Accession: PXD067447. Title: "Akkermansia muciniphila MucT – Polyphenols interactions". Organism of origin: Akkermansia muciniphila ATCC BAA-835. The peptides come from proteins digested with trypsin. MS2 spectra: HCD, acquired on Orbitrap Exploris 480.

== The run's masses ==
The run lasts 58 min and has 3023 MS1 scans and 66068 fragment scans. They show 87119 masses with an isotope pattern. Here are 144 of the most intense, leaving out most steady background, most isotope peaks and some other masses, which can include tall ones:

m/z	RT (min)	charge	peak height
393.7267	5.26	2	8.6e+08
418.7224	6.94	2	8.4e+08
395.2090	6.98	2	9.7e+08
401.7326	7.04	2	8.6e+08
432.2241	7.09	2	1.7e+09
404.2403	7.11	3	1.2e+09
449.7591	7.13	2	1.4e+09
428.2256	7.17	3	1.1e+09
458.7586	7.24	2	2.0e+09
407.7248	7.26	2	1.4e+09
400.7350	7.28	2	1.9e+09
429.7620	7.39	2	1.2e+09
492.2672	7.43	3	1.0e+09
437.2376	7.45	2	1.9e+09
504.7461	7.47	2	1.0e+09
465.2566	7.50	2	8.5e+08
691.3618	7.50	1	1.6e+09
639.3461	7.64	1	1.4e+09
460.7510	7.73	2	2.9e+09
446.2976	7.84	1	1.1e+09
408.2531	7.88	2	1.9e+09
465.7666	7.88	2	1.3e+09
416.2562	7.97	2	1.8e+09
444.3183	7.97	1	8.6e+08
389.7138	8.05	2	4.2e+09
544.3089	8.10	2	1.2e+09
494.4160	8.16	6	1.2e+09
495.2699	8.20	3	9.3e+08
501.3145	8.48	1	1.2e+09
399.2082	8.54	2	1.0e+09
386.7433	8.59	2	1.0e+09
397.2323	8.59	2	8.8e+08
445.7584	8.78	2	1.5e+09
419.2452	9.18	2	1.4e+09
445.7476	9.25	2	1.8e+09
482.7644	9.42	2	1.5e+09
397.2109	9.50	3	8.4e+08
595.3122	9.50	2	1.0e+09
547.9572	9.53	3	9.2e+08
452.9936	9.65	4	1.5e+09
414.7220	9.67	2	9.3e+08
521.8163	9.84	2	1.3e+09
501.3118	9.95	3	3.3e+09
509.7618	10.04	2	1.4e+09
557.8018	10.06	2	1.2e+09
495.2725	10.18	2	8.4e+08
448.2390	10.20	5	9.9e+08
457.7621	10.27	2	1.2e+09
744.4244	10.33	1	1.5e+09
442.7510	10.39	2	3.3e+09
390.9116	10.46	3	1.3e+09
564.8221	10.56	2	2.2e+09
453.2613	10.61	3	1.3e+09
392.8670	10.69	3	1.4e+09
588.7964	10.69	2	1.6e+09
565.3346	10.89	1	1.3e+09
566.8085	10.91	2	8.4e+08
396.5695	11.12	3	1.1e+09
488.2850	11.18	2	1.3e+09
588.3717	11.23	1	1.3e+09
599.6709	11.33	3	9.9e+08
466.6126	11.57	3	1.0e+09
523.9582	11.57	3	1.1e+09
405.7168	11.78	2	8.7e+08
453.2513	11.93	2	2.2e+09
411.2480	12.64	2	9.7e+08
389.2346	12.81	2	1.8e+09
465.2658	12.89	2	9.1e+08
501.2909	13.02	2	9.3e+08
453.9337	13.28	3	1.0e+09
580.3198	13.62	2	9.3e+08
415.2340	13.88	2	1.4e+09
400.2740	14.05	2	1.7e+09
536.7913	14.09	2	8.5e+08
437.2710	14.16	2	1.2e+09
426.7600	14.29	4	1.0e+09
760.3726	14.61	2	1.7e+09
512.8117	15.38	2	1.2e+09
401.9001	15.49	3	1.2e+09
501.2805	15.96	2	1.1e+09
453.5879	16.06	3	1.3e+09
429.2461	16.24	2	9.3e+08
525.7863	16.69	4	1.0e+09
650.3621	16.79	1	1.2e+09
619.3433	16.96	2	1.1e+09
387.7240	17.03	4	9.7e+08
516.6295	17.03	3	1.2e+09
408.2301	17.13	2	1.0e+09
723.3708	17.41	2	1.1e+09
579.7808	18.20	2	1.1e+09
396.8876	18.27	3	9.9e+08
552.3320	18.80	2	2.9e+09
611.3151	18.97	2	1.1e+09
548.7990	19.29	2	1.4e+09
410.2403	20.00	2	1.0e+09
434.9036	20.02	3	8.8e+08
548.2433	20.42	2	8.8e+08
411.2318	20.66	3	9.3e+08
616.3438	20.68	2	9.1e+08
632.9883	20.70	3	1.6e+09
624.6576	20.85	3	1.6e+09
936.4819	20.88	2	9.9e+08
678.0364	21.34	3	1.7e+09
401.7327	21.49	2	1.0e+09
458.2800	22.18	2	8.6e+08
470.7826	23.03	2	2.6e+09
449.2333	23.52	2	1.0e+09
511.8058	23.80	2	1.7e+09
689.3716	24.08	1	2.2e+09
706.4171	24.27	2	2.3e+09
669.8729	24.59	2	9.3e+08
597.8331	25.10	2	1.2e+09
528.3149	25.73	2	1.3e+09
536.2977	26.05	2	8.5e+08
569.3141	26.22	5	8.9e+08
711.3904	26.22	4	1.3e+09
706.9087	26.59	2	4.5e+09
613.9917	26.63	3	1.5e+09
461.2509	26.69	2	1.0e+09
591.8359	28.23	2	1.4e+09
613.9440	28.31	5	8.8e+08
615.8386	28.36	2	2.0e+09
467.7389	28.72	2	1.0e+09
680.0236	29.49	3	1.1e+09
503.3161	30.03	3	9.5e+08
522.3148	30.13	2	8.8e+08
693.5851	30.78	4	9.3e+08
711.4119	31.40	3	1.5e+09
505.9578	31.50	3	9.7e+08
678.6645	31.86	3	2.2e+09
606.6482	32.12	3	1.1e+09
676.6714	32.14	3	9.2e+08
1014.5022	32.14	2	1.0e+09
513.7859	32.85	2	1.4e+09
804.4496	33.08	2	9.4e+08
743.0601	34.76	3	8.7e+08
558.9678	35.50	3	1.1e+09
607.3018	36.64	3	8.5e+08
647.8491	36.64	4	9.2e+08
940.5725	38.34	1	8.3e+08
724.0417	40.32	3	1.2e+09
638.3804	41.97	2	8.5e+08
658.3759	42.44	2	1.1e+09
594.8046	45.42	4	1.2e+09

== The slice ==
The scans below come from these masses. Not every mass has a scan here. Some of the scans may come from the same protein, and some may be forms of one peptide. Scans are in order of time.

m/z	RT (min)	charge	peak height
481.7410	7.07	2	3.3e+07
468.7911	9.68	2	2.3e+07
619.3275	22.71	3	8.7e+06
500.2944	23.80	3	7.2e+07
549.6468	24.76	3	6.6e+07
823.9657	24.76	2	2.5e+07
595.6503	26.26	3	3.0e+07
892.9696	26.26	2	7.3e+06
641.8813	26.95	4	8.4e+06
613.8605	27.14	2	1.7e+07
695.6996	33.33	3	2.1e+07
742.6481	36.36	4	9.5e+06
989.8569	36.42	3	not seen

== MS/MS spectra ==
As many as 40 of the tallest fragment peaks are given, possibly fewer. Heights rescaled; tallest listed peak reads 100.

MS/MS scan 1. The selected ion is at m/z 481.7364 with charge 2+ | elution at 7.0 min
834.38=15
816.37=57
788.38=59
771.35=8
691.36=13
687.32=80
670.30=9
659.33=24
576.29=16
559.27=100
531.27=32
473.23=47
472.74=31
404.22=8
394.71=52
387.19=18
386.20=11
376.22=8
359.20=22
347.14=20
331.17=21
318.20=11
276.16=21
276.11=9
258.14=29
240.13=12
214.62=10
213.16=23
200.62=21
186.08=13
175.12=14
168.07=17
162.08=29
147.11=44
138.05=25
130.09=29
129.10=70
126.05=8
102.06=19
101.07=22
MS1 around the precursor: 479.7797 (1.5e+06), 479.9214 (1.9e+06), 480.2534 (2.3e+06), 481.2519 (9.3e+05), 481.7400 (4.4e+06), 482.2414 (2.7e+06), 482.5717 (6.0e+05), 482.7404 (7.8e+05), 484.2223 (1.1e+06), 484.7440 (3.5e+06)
Likeliest peptide: RSSPMQEK (prob. 0.90)
Source protein: DEAD-box ATP-dependent RNA helicase RhpA (Amuc_0015, B2UL73)
Peak identities:
834.38=15 ?
816.37=57 b7
788.38=59 ?
771.35=8 ?
691.36=13 ?
687.32=80 b6
670.30=9 b6-NH3
659.33=24 a6
576.29=16 ?
559.27=100 b5
531.27=32 a5
473.23=47 parent-NH3^2
472.74=31 parent-H2O^2
404.22=8 y3
394.71=52 ?
387.19=18 y3-NH3
386.20=11 y3-H2O
376.22=8 ?
359.20=22 ?
347.14=20 ?
331.17=21 b3
318.20=11 ?
276.16=21 y2
276.11=9 ?
258.14=29 y2-H2O
240.13=12 ?
214.62=10 b4^2
213.16=23 ?
200.62=21 ?
186.08=13 ?
175.12=14 ?
168.07=17 ?
162.08=29 ?
147.11=44 y1
138.05=25 ?
130.09=29 y1-NH3
129.10=70 y1-H2O
126.05=8 ?
102.06=19 imm. E
101.07=22 imm. Q

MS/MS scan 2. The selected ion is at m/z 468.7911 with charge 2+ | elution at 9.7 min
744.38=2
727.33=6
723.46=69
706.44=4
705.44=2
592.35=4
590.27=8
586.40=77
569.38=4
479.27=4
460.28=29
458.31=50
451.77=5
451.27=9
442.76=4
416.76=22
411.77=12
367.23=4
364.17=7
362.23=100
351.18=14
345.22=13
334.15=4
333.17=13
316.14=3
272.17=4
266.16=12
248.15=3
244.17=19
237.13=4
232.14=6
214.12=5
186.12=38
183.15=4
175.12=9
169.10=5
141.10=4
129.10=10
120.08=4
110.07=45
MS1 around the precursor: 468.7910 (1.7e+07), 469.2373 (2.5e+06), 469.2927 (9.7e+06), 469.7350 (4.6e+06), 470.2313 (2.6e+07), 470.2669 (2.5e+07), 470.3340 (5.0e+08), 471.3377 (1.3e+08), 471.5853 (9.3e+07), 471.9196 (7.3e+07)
Likeliest peptide: NVHKLLGR (prob. 0.99)
Source protein: DEAD-box ATP-dependent RNA helicase RhpA (Amuc_0015, B2UL73)
Peak identities:
744.38=2 ?
727.33=6 ?
723.46=69 y6
706.44=4 y6-NH3
705.44=2 b6
592.35=4 b5
590.27=8 ?
586.40=77 y5
569.38=4 y5-NH3
479.27=4 b4
460.28=29 parent-NH3^2
458.31=50 y4
451.77=5 ?
451.27=9 ?
442.76=4 ?
416.76=22 ?
411.77=12 y7^2
367.23=4 ?
364.17=7 ?
362.23=100 y6^2
351.18=14 b3
345.22=13 y3
334.15=4 b3-NH3
333.17=13 b3-H2O
316.14=3 ?
272.17=4 ?
266.16=12 int(HK)
248.15=3 ?
244.17=19 ?
237.13=4 int(VH)
232.14=6 y2
214.12=5 b2
186.12=38 a2
183.15=4 ?
175.12=9 y1
169.10=5 ?
141.10=4 ?
129.10=10 ?
120.08=4 ?
110.07=45 imm. H

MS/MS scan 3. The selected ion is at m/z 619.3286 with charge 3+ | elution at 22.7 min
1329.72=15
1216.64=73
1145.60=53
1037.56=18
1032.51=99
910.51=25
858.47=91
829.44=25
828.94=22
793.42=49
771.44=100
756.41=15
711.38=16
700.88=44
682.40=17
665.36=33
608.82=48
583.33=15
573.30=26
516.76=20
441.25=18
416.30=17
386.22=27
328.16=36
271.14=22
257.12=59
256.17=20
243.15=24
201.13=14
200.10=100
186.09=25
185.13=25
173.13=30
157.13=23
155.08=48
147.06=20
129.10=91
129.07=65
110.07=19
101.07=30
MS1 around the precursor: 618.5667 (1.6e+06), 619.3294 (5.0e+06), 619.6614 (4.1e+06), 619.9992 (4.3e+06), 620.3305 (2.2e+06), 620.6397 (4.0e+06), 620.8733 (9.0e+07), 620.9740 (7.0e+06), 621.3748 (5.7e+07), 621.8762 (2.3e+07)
Likeliest peptide: AGAAGQAIALC[Propionamide]SPEEIRK (prob. 0.90)
Source protein: DEAD-box ATP-dependent RNA helicase RhpA (Amuc_0015, B2UL73)
Peak identities:
1329.72=15 y11
1216.64=73 y10
1145.60=53 y9
1037.56=18 ?
1032.51=99 y8
910.51=25 ?
858.47=91 y7
829.44=25 y15^2+i
828.94=22 y15^2
793.42=49 y14^2
771.44=100 y6
756.41=15 y13-NH3^2
711.38=16 b9
700.88=44 y12^2
682.40=17 ?
665.36=33 y11^2
608.82=48 y10^2
583.33=15 ?
573.30=26 y9^2
516.76=20 y8^2
441.25=18 ?
416.30=17 y3
386.22=27 y6^2
328.16=36 b5
271.14=22 b4
257.12=59 int(AGQ)
256.17=20 int(AIA)
243.15=24 a4
201.13=14 ?
200.10=100 b3
186.09=25 int(GQ)
185.13=25 int(AI)
173.13=30 ?
157.13=23 int(AI-CO)
155.08=48 ?
147.06=20 ?
129.10=91 y1-H2O
129.07=65 b2
110.07=19 ?
101.07=30 a2

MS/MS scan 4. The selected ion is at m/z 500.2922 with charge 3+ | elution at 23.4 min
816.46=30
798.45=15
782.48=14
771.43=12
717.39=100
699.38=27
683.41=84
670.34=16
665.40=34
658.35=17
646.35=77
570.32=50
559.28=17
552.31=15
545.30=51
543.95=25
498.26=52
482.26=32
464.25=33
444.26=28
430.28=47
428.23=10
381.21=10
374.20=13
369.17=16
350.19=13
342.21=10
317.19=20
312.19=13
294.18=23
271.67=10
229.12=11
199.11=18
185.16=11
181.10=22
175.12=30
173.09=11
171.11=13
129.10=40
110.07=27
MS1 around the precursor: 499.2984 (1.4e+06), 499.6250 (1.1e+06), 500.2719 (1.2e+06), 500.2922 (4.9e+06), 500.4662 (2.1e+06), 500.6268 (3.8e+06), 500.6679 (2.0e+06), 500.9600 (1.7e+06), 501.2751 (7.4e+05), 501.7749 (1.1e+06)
Likeliest peptide: SGKTPVLVATDIAAR (prob. 0.99)
Source protein: DEAD-box ATP-dependent RNA helicase RhpA (Amuc_0015, B2UL73)
Peak identities:
816.46=30 y8
798.45=15 y8-H2O
782.48=14 b8
771.43=12 ?
717.39=100 y7
699.38=27 y7-H2O
683.41=84 b7
670.34=16 ?
665.40=34 b7-H2O
658.35=17 ?
646.35=77 y6
570.32=50 b6
559.28=17 ?
552.31=15 b6-H2O
545.30=51 y5
543.95=25 ?
498.26=52 ?
482.26=32 ?
464.25=33 ?
444.26=28 ?
430.28=47 y4
428.23=10 ?
381.21=10 ?
374.20=13 b4
369.17=16 ?
350.19=13 y7-H2O^2
342.21=10 b7^2
317.19=20 y3
312.19=13 ?
294.18=23 ?
271.67=10 ?
229.12=11 int(DI)
199.11=18 int(TP)
185.16=11 ?
181.10=22 int(TP-H2O)
175.12=30 y1
173.09=11 int(AT)
171.11=13 int(VA)
129.10=40 ?
110.07=27 ?

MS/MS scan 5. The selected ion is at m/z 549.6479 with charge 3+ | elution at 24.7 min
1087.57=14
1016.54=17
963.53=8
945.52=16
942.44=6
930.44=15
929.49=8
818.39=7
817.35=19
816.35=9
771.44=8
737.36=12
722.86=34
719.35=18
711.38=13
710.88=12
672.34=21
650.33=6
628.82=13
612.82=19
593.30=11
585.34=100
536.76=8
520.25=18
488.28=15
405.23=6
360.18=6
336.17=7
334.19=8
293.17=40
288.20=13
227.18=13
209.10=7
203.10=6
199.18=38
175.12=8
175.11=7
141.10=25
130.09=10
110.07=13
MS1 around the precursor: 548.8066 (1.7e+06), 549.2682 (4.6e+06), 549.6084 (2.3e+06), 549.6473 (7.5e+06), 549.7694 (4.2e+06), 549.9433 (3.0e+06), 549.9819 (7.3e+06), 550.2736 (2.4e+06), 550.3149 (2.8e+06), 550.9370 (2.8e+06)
Likeliest peptide: LLPVHASSASVPAELR (prob. 0.99)
Source protein: DEAD-box ATP-dependent RNA helicase RhpA (Amuc_0015, B2UL73)
Peak identities:
1087.57=14 y11
1016.54=17 y10
963.53=8 b10
945.52=16 b10-H2O
942.44=6 ?
930.44=15 ?
929.49=8 ?
818.39=7 ?
817.35=19 ?
816.35=9 ?
771.44=8 y7
737.36=12 ?
722.86=34 ?
719.35=18 ?
711.38=13 y14^2+i
710.88=12 y14^2
672.34=21 ?
650.33=6 ?
628.82=13 ?
612.82=19 y12^2
593.30=11 ?
585.34=100 y5
536.76=8 ?
520.25=18 ?
488.28=15 y4
405.23=6 int(PVHA)
360.18=6 ?
336.17=7 ?
334.19=8 int(PVH)
293.17=40 y5^2
288.20=13 y2
227.18=13 b2
209.10=7 int(HA)
203.10=6 ?
199.18=38 a2
175.12=8 y1
175.11=7 ?
141.10=25 ?
130.09=10 ?
110.07=13 imm. H

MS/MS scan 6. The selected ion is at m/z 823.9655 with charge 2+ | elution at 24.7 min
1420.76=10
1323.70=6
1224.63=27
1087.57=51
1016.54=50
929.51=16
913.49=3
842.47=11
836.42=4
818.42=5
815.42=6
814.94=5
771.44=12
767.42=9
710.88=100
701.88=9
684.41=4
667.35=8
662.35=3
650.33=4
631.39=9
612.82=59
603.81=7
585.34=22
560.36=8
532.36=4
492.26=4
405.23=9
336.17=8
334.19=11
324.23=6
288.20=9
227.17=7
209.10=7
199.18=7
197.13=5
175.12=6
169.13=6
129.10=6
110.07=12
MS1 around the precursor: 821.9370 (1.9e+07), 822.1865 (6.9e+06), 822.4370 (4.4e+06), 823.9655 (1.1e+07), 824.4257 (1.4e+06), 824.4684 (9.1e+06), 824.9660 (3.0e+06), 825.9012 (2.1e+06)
The same neutral mass as scan 5, in a different charge state and at about the same time. Recurring here: that scan's y1, y2, y5, y7, y10, y11, y12^2 and y14^2.
Likeliest peptide: LLPVHASSASVPAELR (prob. 0.99)
Source protein: DEAD-box ATP-dependent RNA helicase RhpA (Amuc_0015, B2UL73)
Peak identities:
1420.76=10 y14
1323.70=6 y13
1224.63=27 y12
1087.57=51 y11
1016.54=50 y10
929.51=16 y9
913.49=3 ?
842.47=11 y8
836.42=4 ?
818.42=5 ?
815.42=6 ?
814.94=5 ?
771.44=12 y7
767.42=9 y15^2
710.88=100 y14^2
701.88=9 y14-H2O^2
684.41=4 y6
667.35=8 ?
662.35=3 y13^2
650.33=4 ?
631.39=9 b6
612.82=59 y12^2
603.81=7 y12-H2O^2
585.34=22 y5
560.36=8 b5
532.36=4 a5
492.26=4 int(PVHAS)
405.23=9 int(PVHA)
336.17=8 ?
334.19=11 int(PVH)
324.23=6 b3
288.20=9 y2
227.17=7 b2
209.10=7 int(HA)
199.18=7 a2
197.13=5 int(PV)
175.12=6 y1
169.13=6 int(PV-CO)
129.10=6 ?
110.07=12 imm. H

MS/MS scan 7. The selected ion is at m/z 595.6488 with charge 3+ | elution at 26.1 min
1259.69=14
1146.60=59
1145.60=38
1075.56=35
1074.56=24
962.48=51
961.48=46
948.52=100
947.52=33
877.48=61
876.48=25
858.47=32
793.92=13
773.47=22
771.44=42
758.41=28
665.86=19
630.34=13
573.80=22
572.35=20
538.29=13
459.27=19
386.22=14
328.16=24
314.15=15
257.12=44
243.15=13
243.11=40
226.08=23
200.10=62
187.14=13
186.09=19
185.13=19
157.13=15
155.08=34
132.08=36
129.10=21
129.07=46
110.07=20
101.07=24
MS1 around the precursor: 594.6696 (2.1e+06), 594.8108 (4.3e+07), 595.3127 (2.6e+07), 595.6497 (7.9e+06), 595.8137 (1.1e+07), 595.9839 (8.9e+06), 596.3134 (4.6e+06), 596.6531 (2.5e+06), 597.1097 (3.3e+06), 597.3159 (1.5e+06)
Against scan 3, the neutral mass is about 71.04 Da lighter. Shared peaks include that scan's b2, b3, b5, y6, y6^2 and y7. Moved by the same mass: that scan's y8 to 961.48, y9 to 1074.56, y10 to 1145.60.
Likeliest peptide: AGAAGQAIALCSPEEIRK (prob. 0.90)
Source protein: DEAD-box ATP-dependent RNA helicase RhpA (Amuc_0015, B2UL73)
Peak identities:
1259.69=14 ?
1146.60=59 ?
1145.60=38 y10
1075.56=35 ?
1074.56=24 y9
962.48=51 y8+i
961.48=46 y8
948.52=100 ?
947.52=33 ?
877.48=61 ?
876.48=25 ?
858.47=32 y7
793.92=13 ?
773.47=22 ?
771.44=42 y6
758.41=28 ?
665.86=19 ?
630.34=13 ?
573.80=22 ?
572.35=20 ?
538.29=13 ?
459.27=19 ?
386.22=14 y6^2
328.16=24 b5
314.15=15 ?
257.12=44 int(AGQ)
243.15=13 ?
243.11=40 ?
226.08=23 ?
200.10=62 b3
187.14=13 ?
186.09=19 ?
185.13=19 ?
157.13=15 ?
155.08=34 ?
132.08=36 ?
129.10=21 y1-H2O
129.07=46 b2
110.07=20 ?
101.07=24 a2

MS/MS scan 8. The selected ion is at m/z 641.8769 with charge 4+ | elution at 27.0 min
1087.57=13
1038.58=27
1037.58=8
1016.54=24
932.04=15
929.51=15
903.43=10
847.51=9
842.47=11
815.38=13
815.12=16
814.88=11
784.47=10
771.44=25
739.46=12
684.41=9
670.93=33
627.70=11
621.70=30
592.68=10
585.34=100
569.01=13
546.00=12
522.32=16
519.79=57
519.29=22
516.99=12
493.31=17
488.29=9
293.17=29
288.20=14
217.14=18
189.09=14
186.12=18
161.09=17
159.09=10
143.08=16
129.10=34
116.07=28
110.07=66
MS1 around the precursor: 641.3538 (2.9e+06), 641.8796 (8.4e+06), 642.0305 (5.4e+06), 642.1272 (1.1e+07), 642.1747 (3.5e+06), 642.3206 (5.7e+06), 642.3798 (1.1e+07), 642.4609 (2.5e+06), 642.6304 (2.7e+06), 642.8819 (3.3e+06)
Relative to scan 5, this peptide measures about 917.56 Da heavier. The peaks in common include that scan's y2, y4, y5, y5^2, y7, y10 and y11.
Likeliest peptide: NVHKLLGRLLPVHASSASVPAELR (prob. 0.90)
Source protein: DEAD-box ATP-dependent RNA helicase RhpA (Amuc_0015, B2UL73)
Peak identities:
1087.57=13 y11
1038.58=27 ?
1037.58=8 ?
1016.54=24 y10
932.04=15 b18-H2O^2
929.51=15 y9
903.43=10 ?
847.51=9 ?
842.47=11 y8
815.38=13 ?
815.12=16 ?
814.88=11 ?
784.47=10 ?
771.44=25 y7
739.46=12 b13^2
684.41=9 y6
670.93=33 b12^2
627.70=11 b18^3
621.70=30 ?
592.68=10 ?
585.34=100 y5
569.01=13 ?
546.00=12 b15^3
522.32=16 ?
519.79=57 ?
519.29=22 ?
516.99=12 b14^3
493.31=17 b13^3
488.29=9 y4
293.17=29 y5^2
288.20=14 y2
217.14=18 ?
189.09=14 ?
186.12=18 a2
161.09=17 ?
159.09=10 ?
143.08=16 ?
129.10=34 ?
116.07=28 ?
110.07=66 imm. H

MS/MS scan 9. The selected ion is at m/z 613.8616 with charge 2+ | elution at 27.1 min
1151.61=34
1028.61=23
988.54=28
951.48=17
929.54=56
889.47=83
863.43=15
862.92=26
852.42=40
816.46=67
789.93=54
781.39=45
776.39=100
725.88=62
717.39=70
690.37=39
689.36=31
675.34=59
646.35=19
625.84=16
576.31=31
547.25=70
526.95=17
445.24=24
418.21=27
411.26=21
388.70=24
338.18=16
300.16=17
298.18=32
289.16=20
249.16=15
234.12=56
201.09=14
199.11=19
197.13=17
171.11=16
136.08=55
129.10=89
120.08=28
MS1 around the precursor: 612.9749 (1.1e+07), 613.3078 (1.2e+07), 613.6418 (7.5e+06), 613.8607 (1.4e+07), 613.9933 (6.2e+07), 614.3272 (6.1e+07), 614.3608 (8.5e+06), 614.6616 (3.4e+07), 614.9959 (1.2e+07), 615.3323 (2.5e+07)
Against scan 4, this peptide measures about 272.15 Da lighter. The peaks in common include scan 4's y6, y7 and y8. Moved by the same mass: scan 4's b6 to 298.18 (b3 here), b7 to 411.26 (b4 here).
Likeliest peptide: TPVLVATDIAAR (prob. 0.90)
Source protein: DEAD-box ATP-dependent RNA helicase RhpA (Amuc_0015, B2UL73)
Peak identities:
1151.61=34 ?
1028.61=23 y10
988.54=28 ?
951.48=17 ?
929.54=56 y9
889.47=83 ?
863.43=15 ?
862.92=26 ?
852.42=40 ?
816.46=67 y8
789.93=54 ?
781.39=45 ?
776.39=100 ?
725.88=62 ?
717.39=70 y7
690.37=39 ?
689.36=31 ?
675.34=59 ?
646.35=19 y6
625.84=16 ?
576.31=31 ?
547.25=70 ?
526.95=17 ?
445.24=24 ?
418.21=27 ?
411.26=21 b4
388.70=24 ?
338.18=16 ?
300.16=17 int(DIA)
298.18=32 b3
289.16=20 ?
249.16=15 ?
234.12=56 ?
201.09=14 ?
199.11=19 b2
197.13=17 ?
171.11=16 a2
136.08=55 ?
129.10=89 ?
120.08=28 ?
Another precursor seems to contribute: NFKAEVYVLTKEEGGR/3 at m/z 613.99, with y3 289.16, y4 418.21, y5 547.25, y6 675.34, b6 689.36, y7 776.39, b7 852.42, y8 889.47, y9 988.54, y10 1151.61

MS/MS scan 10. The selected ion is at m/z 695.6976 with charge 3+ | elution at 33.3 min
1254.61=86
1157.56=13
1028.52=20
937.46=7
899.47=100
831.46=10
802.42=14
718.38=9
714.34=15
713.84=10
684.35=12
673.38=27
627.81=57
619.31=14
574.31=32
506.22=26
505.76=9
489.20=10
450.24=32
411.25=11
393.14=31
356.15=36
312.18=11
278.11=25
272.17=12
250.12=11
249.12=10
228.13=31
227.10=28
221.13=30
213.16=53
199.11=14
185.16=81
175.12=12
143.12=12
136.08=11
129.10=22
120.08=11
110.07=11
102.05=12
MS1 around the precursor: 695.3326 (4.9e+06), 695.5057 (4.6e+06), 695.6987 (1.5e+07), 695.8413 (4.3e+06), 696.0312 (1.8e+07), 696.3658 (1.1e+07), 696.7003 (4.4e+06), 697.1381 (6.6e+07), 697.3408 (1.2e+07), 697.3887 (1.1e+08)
Likeliest peptide: LVINYDLPEEPEVYVHR (prob. 0.99)
Source protein: DEAD-box ATP-dependent RNA helicase RhpA (Amuc_0015, B2UL73)
Peak identities:
1254.61=86 y10
1157.56=13 y9
1028.52=20 y8
937.46=7 ?
899.47=100 y7
831.46=10 b7
802.42=14 y6
718.38=9 b6
714.34=15 ?
713.84=10 ?
684.35=12 y11^2
673.38=27 y5
627.81=57 y10^2
619.31=14 ?
574.31=32 y4
506.22=26 int(INYD)
505.76=9 y8-H2O^2
489.20=10 ?
450.24=32 y7^2
411.25=11 y3
393.14=31 int(NYD)
356.15=36 int(PEE)
312.18=11 y2
278.11=25 int(NY)
272.17=12 ?
250.12=11 int(NY-CO)
249.12=10 ?
228.13=31 int(IN)
227.10=28 int(PE)
221.13=30 ?
213.16=53 b2
199.11=14 int(PE-CO)
185.16=81 a2
175.12=12 y1
143.12=12 ?
136.08=11 imm. Y
129.10=22 ?
120.08=11 ?
110.07=11 imm. H
102.05=12 imm. E

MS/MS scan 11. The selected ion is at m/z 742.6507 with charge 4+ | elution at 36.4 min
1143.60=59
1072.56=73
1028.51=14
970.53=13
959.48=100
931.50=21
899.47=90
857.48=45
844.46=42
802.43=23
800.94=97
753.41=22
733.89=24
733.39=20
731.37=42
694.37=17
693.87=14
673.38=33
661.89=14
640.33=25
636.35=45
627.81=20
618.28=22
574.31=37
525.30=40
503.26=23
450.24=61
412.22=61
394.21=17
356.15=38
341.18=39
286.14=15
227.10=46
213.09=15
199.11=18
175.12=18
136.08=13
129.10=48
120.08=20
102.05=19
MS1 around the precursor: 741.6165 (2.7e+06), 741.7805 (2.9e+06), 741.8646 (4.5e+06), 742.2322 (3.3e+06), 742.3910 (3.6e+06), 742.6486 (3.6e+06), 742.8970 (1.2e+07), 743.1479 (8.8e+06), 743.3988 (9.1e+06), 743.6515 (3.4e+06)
Relative to scan 10, this peptide measures about 882.50 Da heavier. The peaks in common include scan 10's y1, y4, y5, y6, y7, y7^2, y8 and y10^2.
Likeliest peptide: GIDVKDVRLVINYDLPEEPEVYVHR (prob. 0.90)
Source protein: DEAD-box ATP-dependent RNA helicase RhpA (Amuc_0015, B2UL73)
Peak identities:
1143.60=59 ?
1072.56=73 ?
1028.51=14 y8
970.53=13 b17^2
959.48=100 ?
931.50=21 ?
899.47=90 y7
857.48=45 b15^2
844.46=42 ?
802.43=23 y6
800.94=97 b14^2
753.41=22 ?
733.89=24 ?
733.39=20 ?
731.37=42 ?
694.37=17 ?
693.87=14 ?
673.38=33 y5
661.89=14 b12^2
640.33=25 ?
636.35=45 ?
627.81=20 y10^2
618.28=22 ?
574.31=37 y4
525.30=40 ?
503.26=23 ?
450.24=61 y7^2
412.22=61 ?
394.21=17 ?
356.15=38 int(PEE)
341.18=39 ?
286.14=15 b3
227.10=46 ?
213.09=15 ?
199.11=18 ?
175.12=18 y1
136.08=13 imm. Y
129.10=48 ?
120.08=20 ?
102.05=19 imm. E

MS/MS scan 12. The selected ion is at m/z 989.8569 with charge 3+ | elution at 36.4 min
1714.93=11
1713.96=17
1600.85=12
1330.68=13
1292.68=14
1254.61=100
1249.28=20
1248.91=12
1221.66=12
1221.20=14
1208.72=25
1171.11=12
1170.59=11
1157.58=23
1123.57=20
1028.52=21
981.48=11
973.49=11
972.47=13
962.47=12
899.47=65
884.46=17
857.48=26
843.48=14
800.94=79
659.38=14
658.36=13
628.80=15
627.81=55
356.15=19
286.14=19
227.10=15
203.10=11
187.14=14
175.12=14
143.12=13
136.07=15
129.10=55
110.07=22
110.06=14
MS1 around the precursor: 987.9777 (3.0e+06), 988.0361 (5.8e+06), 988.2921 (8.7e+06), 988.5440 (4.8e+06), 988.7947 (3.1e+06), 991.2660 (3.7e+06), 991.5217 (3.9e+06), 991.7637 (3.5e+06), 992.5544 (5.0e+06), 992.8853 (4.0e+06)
The same neutral mass as scan 11, at another charge and at about the same time. Shared peaks include that scan's b3, b14^2, b15^2, y1, y7, y8 and y10^2.
Likeliest peptide: GIDVKDVRLVINYDLPEEPEVYVHR (prob. 0.90)
Source protein: DEAD-box ATP-dependent RNA helicase RhpA (Amuc_0015, B2UL73)
Peak identities:
1714.93=11 ?
1713.96=17 b15
1600.85=12 b14
1330.68=13 ?
1292.68=14 ?
1254.61=100 y10
1249.28=20 ?
1248.91=12 ?
1221.66=12 ?
1221.20=14 ?
1208.72=25 b11
1171.11=12 ?
1170.59=11 ?
1157.58=23 y9
1123.57=20 ?
1028.52=21 y8
981.48=11 ?
973.49=11 ?
972.47=13 ?
962.47=12 ?
899.47=65 y7
884.46=17 ?
857.48=26 b15^2
843.48=14 ?
800.94=79 b14^2
659.38=14 ?
658.36=13 ?
628.80=15 ?
627.81=55 y10^2
356.15=19 int(PEE)
286.14=19 b3
227.10=15 int(PE)
203.10=11 ?
187.14=14 ?
175.12=14 y1
143.12=13 a2
136.07=15 imm. Y
129.10=55 ?
110.07=22 imm. H
110.06=14 ?

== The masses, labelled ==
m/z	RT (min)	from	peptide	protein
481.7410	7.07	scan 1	RSSPMQEK	DEAD-box ATP-dependent RNA helicase RhpA (B2UL73)
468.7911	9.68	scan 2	NVHKLLGR	DEAD-box ATP-dependent RNA helicase RhpA (B2UL73)
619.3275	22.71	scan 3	AGAAGQAIALC[Propionamide]SPEEIRK	DEAD-box ATP-dependent RNA helicase RhpA (B2UL73)
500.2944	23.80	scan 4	SGKTPVLVATDIAAR	DEAD-box ATP-dependent RNA helicase RhpA (B2UL73)
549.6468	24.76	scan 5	LLPVHASSASVPAELR	DEAD-box ATP-dependent RNA helicase RhpA (B2UL73)
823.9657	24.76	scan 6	LLPVHASSASVPAELR	DEAD-box ATP-dependent RNA helicase RhpA (B2UL73)
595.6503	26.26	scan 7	AGAAGQAIALCSPEEIRK	DEAD-box ATP-dependent RNA helicase RhpA (B2UL73)
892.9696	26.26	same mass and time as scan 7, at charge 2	AGAAGQAIALCSPEEIRK	DEAD-box ATP-dependent RNA helicase RhpA (B2UL73)
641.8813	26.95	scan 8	NVHKLLGRLLPVHASSASVPAELR	DEAD-box ATP-dependent RNA helicase RhpA (B2UL73)
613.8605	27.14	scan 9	TPVLVATDIAAR	DEAD-box ATP-dependent RNA helicase RhpA (B2UL73)
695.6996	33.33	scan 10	LVINYDLPEEPEVYVHR	DEAD-box ATP-dependent RNA helicase RhpA (B2UL73)
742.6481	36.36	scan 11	GIDVKDVRLVINYDLPEEPEVYVHR	DEAD-box ATP-dependent RNA helicase RhpA (B2UL73)
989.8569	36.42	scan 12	GIDVKDVRLVINYDLPEEPEVYVHR	DEAD-box ATP-dependent RNA helicase RhpA (B2UL73)

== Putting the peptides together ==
- Scans 1, 2, 3, 4, 5, 6, 7, 8, 9, 10, 11 and 12: 9 peptides of DEAD-box ATP-dependent RNA helicase RhpA (Amuc_0015, B2UL73). These scans cover residues 297-336, 343-360, 363-386 and 395-402 of its 423 residues.